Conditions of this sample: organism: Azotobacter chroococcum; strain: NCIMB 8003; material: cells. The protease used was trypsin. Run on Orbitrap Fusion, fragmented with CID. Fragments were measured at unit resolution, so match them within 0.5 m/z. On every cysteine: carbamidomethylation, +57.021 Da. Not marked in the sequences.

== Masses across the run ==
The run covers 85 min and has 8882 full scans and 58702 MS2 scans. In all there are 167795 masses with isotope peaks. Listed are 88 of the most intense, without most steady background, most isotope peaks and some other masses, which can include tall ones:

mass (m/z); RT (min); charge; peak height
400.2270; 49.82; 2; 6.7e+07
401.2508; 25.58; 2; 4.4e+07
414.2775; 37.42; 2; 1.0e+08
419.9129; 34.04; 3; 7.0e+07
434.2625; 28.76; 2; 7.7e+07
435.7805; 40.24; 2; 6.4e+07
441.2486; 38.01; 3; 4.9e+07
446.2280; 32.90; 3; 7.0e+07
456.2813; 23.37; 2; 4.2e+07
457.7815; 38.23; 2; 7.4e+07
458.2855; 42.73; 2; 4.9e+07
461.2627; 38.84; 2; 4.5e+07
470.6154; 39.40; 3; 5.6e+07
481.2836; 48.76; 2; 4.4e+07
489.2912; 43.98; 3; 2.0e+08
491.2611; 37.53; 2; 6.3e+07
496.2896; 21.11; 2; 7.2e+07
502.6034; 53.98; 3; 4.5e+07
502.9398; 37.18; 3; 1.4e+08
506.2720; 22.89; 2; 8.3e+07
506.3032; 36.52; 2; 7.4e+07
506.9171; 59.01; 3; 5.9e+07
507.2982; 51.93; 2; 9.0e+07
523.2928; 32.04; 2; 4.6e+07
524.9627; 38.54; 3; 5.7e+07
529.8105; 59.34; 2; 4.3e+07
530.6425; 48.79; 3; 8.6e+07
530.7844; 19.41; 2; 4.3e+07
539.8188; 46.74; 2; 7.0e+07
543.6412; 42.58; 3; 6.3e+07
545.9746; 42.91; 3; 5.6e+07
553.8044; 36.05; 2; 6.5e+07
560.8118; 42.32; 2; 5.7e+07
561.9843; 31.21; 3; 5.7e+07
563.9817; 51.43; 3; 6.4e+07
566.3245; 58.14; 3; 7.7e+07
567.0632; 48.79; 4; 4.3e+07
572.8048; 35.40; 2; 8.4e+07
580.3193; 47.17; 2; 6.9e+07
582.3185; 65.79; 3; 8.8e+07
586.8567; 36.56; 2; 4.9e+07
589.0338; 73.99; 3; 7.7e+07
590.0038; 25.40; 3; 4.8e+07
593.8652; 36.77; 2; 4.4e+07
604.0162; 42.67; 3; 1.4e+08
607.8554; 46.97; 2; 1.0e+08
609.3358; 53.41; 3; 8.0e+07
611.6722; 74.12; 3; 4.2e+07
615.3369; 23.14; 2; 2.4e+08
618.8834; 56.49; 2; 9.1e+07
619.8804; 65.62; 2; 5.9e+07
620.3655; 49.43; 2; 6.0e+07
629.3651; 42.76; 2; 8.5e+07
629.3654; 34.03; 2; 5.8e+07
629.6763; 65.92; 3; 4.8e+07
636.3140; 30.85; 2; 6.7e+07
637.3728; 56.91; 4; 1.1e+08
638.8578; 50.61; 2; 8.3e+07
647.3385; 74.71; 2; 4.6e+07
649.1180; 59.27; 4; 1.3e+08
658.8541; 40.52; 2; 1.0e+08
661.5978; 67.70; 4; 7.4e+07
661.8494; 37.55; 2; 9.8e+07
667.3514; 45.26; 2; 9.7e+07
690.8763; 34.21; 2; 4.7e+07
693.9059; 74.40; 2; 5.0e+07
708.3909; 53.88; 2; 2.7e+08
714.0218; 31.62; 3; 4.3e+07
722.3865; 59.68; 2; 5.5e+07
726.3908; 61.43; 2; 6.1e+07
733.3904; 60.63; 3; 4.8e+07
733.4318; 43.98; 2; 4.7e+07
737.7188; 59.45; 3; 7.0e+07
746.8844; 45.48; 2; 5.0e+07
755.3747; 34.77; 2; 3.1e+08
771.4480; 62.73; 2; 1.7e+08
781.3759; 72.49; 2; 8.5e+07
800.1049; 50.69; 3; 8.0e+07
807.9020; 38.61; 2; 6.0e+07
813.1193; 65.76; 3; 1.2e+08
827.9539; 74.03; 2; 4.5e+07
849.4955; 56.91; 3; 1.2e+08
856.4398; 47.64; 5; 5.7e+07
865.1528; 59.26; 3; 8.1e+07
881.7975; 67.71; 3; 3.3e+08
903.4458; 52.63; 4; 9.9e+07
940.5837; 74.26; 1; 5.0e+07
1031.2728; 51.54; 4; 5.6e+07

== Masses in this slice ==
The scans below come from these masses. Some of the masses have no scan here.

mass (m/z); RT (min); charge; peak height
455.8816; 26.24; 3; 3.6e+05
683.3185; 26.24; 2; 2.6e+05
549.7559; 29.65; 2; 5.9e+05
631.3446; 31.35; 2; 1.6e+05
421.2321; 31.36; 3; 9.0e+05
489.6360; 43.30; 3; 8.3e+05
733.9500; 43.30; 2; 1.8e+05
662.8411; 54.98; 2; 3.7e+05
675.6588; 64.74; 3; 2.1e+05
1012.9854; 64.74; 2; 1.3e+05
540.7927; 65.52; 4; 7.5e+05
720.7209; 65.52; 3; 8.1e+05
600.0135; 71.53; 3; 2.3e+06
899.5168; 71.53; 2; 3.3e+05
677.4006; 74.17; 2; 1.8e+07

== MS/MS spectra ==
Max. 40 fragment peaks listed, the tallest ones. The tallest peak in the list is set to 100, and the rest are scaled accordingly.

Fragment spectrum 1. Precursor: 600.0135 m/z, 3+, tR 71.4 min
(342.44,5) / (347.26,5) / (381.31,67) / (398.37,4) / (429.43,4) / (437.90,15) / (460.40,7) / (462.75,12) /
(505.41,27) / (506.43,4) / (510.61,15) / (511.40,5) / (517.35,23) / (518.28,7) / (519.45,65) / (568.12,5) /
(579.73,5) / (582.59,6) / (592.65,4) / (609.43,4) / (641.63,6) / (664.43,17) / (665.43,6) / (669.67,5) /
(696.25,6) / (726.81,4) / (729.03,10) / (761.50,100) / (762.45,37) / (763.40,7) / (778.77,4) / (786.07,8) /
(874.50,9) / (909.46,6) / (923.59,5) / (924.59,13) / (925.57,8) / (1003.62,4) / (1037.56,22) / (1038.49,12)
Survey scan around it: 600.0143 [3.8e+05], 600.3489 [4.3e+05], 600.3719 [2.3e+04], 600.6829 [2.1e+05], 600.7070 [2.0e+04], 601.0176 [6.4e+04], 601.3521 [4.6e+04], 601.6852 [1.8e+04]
Ranking:
  VKNPGLWELPFGITAR	99%
Annotated peaks: {"y3+": 347.26, "y4+": 460.40, "y5+": 517.35, "y6+": 664.43, "y7+": 761.50, "y7++": 381.31, "y8+": 874.50, "y8++": 437.90, "y9+": 1003.62, "y13++": 729.03, "y14++": 786.07, "b6+": 609.43, "b7++": 398.37, "b8+": 924.59, "b8++": 462.75, "b9+": 1037.56, "b9++": 519.45, "b11++": 641.63, "b9-H2O++": 510.61, "y5+ iso1": 518.28, "y6+ iso1": 665.43, "y7+ iso1": 762.45, "b8+ iso1": 925.57, "b9+ iso1": 1038.49}

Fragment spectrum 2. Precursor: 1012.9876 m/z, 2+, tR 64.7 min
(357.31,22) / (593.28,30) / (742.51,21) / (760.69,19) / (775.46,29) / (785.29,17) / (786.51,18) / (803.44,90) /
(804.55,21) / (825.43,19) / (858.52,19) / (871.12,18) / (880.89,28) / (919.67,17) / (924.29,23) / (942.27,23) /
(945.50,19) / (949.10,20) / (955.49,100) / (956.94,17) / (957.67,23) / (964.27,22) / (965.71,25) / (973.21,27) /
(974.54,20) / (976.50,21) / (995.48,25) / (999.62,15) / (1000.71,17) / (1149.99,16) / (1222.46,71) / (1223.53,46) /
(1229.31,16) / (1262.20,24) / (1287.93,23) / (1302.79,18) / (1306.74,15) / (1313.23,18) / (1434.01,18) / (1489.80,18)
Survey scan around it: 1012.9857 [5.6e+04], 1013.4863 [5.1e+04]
Ranking:
  DGRFTLLPVCCLGNCDK	90%
Annotated peaks: {"y5+": 593.28, "y10+": 1222.46, "y16++": 955.49, "b7+": 803.44, "b9+": 999.62, "b13+": 1489.80, "b7-H2O+": 785.29, "b7-NH3+": 786.51, "a7+ or y13++": 775.46, "b7+ iso1": 804.55, "y10+ iso1": 1223.53}

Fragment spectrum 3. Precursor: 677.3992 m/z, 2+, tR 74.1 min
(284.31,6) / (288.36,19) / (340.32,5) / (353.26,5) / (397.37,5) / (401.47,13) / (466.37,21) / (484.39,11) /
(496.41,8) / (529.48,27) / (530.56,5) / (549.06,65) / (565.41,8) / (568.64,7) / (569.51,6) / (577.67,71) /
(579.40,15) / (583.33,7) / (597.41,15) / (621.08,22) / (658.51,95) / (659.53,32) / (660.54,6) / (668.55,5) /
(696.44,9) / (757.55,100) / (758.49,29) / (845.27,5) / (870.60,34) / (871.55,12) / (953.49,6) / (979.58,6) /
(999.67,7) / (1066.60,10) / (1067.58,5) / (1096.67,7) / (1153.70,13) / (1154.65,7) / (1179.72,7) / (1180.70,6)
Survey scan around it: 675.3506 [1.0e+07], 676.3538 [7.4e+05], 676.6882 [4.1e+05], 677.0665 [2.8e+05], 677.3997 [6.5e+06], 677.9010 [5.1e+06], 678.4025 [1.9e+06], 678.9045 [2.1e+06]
Ranking:
  LSGPELVEQLIR	99%
Annotated peaks: {"y2+": 288.36, "y3+": 401.47, "y4+": 529.48, "y5+": 658.51, "y6+": 757.55, "y7+": 870.60, "y8+": 999.67, "y9+": 1096.67, "y9++": 549.06, "y10+": 1153.70, "y10++": 577.67, "y11++": 621.08, "b5+": 484.39, "b6+": 597.41, "b7+": 696.44, "b9+": 953.49, "b10+": 1066.60, "b11+": 1179.72, "b5-H2O+": 466.37, "b6-H2O+": 579.40, "y4+ iso1": 530.56, "y5+ iso1": 659.53, "y6+ iso1": 758.49, "y7+ iso1": 871.55, "b10+ iso1": 1067.58, "y10+ iso1": 1154.65, "b11+ iso1": 1180.70}

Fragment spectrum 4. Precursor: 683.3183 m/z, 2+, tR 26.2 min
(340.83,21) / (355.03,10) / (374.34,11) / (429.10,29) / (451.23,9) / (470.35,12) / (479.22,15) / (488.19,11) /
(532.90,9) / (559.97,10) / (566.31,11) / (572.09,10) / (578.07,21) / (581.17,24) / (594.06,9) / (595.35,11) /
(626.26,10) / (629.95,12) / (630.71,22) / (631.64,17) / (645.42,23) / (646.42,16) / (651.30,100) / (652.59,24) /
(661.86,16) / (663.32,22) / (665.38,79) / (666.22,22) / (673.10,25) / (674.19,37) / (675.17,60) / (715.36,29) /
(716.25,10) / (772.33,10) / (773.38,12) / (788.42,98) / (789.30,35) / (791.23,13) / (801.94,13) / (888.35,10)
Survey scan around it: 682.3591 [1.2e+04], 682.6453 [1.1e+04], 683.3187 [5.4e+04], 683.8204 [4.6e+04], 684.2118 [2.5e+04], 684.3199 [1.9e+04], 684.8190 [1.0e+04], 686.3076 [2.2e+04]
Ranking:
  FGCNVHGGYAQR	99%
Annotated peaks: {"y3+": 374.34, "y6+": 651.30, "y7+": 788.42, "b4+": 479.22, "b6+": 715.36, "b7+": 772.33, "a4+": 451.23, "parent-H2O++": 674.19, "parent-NH3++": 675.17, "b6+ iso1": 716.25, "y7+ iso1": 789.30}

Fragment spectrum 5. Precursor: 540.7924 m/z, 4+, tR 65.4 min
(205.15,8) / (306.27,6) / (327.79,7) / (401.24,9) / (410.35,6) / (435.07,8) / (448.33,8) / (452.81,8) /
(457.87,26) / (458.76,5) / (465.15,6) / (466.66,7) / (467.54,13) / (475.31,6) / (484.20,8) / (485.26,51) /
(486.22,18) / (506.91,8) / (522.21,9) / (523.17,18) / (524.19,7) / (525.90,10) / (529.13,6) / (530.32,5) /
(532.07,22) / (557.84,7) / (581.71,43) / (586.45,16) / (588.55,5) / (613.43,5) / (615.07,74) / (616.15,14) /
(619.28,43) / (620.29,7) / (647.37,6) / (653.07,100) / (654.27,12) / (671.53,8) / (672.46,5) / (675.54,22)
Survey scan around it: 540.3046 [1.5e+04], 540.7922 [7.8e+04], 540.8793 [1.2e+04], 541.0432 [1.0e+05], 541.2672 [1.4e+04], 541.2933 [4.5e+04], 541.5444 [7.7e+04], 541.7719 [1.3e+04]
Ranking:
  GFTLDRELGGFVLTHDNLR	99%
Annotated peaks: {"y5++": 327.79, "y8++": 484.20, "y9++": 557.84, "y10++": 586.45, "y11++": 615.07, "y12++": 671.53, "y15+++": 581.71, "y16+++": 619.28, "y17+++": 653.07, "b2+": 205.15, "b3+": 306.27, "b4-H2O+": 401.24}

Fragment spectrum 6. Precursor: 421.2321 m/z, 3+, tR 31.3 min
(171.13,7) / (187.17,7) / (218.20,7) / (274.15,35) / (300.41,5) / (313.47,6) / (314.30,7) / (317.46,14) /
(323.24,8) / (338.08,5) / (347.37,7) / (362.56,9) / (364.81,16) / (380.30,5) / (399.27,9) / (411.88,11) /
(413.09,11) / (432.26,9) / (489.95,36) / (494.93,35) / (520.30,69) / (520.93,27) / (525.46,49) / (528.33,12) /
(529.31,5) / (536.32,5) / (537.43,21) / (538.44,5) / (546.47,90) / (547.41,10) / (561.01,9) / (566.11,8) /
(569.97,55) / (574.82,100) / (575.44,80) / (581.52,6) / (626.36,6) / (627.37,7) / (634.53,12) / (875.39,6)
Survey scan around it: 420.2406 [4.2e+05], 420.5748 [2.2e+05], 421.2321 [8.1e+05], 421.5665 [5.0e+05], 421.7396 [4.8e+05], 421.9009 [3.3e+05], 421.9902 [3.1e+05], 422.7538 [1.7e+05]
Ranking:
  IGIDTHVHDVR	90%
Annotated peaks: {"y2+": 274.15, "y5++": 313.47, "y7++": 432.26, "y8++": 489.95, "y9++": 546.47, "y9+++": 364.81, "y10++": 574.82, "b2+": 171.13, "b4+": 399.27, "b9++": 494.93, "y9-H2O++": 537.43}

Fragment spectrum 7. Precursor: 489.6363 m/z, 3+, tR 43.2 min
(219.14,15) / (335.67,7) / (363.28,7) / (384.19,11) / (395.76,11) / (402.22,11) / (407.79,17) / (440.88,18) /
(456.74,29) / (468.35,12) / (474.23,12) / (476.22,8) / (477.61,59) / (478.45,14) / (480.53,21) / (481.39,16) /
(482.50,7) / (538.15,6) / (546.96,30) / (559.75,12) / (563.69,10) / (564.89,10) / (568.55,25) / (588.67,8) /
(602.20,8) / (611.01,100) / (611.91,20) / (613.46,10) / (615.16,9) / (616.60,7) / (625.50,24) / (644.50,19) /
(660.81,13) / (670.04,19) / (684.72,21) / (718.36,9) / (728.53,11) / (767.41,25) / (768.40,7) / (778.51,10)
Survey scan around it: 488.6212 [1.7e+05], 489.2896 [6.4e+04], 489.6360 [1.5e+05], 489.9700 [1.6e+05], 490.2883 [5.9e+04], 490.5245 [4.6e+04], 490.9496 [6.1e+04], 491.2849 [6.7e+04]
Ranking:
  VFKVLLGPHISEK	99%
Annotated peaks: {"y3+": 363.28, "y4+": 476.22, "y5+": 613.46, "y7+": 767.41, "y7++": 384.19, "y8++": 440.88, "y10++": 546.96, "y11++": 611.01, "y11+++": 407.79, "y12++": 684.72, "b4+": 474.23, "b12++": 660.81, "a2+": 219.14, "y7+ iso1": 768.40}

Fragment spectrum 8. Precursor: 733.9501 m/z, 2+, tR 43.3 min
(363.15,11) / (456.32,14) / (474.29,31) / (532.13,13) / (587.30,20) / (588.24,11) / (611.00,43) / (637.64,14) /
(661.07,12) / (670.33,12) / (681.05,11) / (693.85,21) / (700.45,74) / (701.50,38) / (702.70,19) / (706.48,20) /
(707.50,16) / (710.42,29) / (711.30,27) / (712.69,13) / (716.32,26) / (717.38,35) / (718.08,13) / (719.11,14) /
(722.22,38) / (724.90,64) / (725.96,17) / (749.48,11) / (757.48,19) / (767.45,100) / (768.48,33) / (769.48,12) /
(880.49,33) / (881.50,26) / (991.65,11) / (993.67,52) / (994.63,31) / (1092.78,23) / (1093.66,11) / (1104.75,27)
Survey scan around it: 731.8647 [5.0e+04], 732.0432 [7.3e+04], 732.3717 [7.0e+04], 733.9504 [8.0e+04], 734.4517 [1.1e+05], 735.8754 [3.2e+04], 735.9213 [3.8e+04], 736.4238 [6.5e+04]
Same neutral mass as scan 7, in a different charge state and at about the same time. Shared peaks include that scan's b4+, b12++, y3+, y7+ and y11++.
Ranking:
  VFKVLLGPHISEK	99%
Annotated peaks: {"y3+": 363.15, "y6+": 710.42, "y7+": 767.45, "y8+": 880.49, "y9+": 993.67, "y10+": 1092.78, "y11++": 611.00, "b4+": 474.29, "b5+": 587.30, "b6+": 700.45, "b7+": 757.48, "b9+": 991.65, "b10+": 1104.75, "b12++": 661.07, "b4-H2O+": 456.32, "parent-H2O++": 724.90, "b6+ iso1": 701.50, "y7+ iso1": 768.48, "y9+ iso1": 994.63, "y10+ iso1": 1093.66}

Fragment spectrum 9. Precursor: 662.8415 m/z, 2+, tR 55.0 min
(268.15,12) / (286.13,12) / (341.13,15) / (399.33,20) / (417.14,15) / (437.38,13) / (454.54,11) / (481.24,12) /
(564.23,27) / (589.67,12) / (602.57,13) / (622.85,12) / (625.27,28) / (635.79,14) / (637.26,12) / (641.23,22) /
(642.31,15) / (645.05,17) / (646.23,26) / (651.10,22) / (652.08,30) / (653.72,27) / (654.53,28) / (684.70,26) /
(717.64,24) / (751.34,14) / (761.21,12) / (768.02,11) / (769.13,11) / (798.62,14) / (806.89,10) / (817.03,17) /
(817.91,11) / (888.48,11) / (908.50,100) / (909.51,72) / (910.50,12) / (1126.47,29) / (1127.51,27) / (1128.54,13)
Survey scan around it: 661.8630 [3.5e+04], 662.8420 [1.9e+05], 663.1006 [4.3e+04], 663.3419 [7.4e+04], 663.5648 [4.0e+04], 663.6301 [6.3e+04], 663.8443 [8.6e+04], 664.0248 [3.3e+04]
Ranking:
  VVSMPSTSVFDR	70%
Annotated peaks: {"y3+": 437.38, "y8+": 908.50, "y10+": 1126.47, "b3+": 286.13, "b4+": 417.14, "b9+": 888.48, "b3-H2O+": 268.15, "b4-H2O+": 399.33, "parent-H2O++": 653.72, "y8+ iso1": 909.51}

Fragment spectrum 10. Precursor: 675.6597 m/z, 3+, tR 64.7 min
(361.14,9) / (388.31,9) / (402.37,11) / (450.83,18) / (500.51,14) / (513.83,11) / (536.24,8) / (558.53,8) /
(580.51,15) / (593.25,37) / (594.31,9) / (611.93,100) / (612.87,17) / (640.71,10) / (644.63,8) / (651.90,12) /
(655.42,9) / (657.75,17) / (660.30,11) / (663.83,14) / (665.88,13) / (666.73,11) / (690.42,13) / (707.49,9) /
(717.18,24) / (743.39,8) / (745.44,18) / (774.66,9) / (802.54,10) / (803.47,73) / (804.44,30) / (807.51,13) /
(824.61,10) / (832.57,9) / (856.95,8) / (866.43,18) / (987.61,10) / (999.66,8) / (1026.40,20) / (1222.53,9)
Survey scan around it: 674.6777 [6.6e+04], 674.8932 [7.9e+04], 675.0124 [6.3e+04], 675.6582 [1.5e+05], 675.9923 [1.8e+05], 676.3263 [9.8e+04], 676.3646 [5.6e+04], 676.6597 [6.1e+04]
Same neutral mass as scan 2, at another charge and at about the same time. The peaks in common include scan 2's b7+, b9+, y5+ and y10+.
Ranking:
  DGRFTLLPVCCLGNCDK	99%
Annotated peaks: {"y4+": 536.24, "y5+": 593.25, "y7+": 866.43, "y8+": 1026.40, "y8++": 513.83, "y10+": 1222.53, "y10++": 611.93, "b6+": 690.42, "b7+": 803.47, "b7++": 402.37, "b8++": 450.83, "b9+": 999.66, "b9++": 500.51, "b10++": 580.51, "b11++": 660.30, "b12++": 717.18, "b13++": 745.44, "b14++": 802.54, "y5+ iso1": 594.31, "b7+ iso1": 804.44}

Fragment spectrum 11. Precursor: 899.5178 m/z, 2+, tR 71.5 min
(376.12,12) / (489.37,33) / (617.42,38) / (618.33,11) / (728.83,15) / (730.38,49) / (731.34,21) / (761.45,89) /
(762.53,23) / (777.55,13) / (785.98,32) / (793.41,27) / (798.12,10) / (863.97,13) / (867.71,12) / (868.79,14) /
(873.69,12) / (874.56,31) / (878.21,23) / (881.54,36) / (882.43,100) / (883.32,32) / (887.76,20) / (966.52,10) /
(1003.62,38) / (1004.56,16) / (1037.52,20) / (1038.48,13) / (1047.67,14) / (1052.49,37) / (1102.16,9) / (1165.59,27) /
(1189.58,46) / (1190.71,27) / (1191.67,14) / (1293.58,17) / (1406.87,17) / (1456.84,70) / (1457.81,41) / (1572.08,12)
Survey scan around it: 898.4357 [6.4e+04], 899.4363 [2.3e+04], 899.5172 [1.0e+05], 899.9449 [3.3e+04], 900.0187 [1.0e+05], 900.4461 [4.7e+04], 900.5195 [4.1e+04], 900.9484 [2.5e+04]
The same neutral mass as scan 1, at another charge and at about the same time. Recurring here: scan 1's b9+, y7+, y8+, y9+, y13++ and y14++.
Ranking:
  VKNPGLWELPFGITAR	90%
Annotated peaks: {"y7+": 761.45, "y8+": 874.56, "y9+": 1003.62, "y10+": 1189.58, "y13+": 1456.84, "y13++": 728.83, "y14++": 785.98, "b9+": 1037.52, "b7-H2O+": 777.55, "y7+ iso1": 762.53, "y9+ iso1": 1004.56, "b9+ iso1": 1038.48, "y10+ iso1": 1190.71, "y13+ iso1": 1457.81}

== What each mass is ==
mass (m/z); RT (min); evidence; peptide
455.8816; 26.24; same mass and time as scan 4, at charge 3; FGCNVHGGYAQR
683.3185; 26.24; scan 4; FGCNVHGGYAQR
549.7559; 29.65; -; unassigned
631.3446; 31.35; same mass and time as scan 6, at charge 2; IGIDTHVHDVR
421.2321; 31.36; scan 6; IGIDTHVHDVR
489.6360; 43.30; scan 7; VFKVLLGPHISEK
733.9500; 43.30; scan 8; VFKVLLGPHISEK
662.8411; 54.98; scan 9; VVSMPSTSVFDR (uncertain)
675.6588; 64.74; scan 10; DGRFTLLPVCCLGNCDK
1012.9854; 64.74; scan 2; DGRFTLLPVCCLGNCDK
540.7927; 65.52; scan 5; GFTLDRELGGFVLTHDNLR
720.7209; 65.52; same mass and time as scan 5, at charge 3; GFTLDRELGGFVLTHDNLR
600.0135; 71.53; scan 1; VKNPGLWELPFGITAR
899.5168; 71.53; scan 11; VKNPGLWELPFGITAR
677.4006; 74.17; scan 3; LSGPELVEQLIR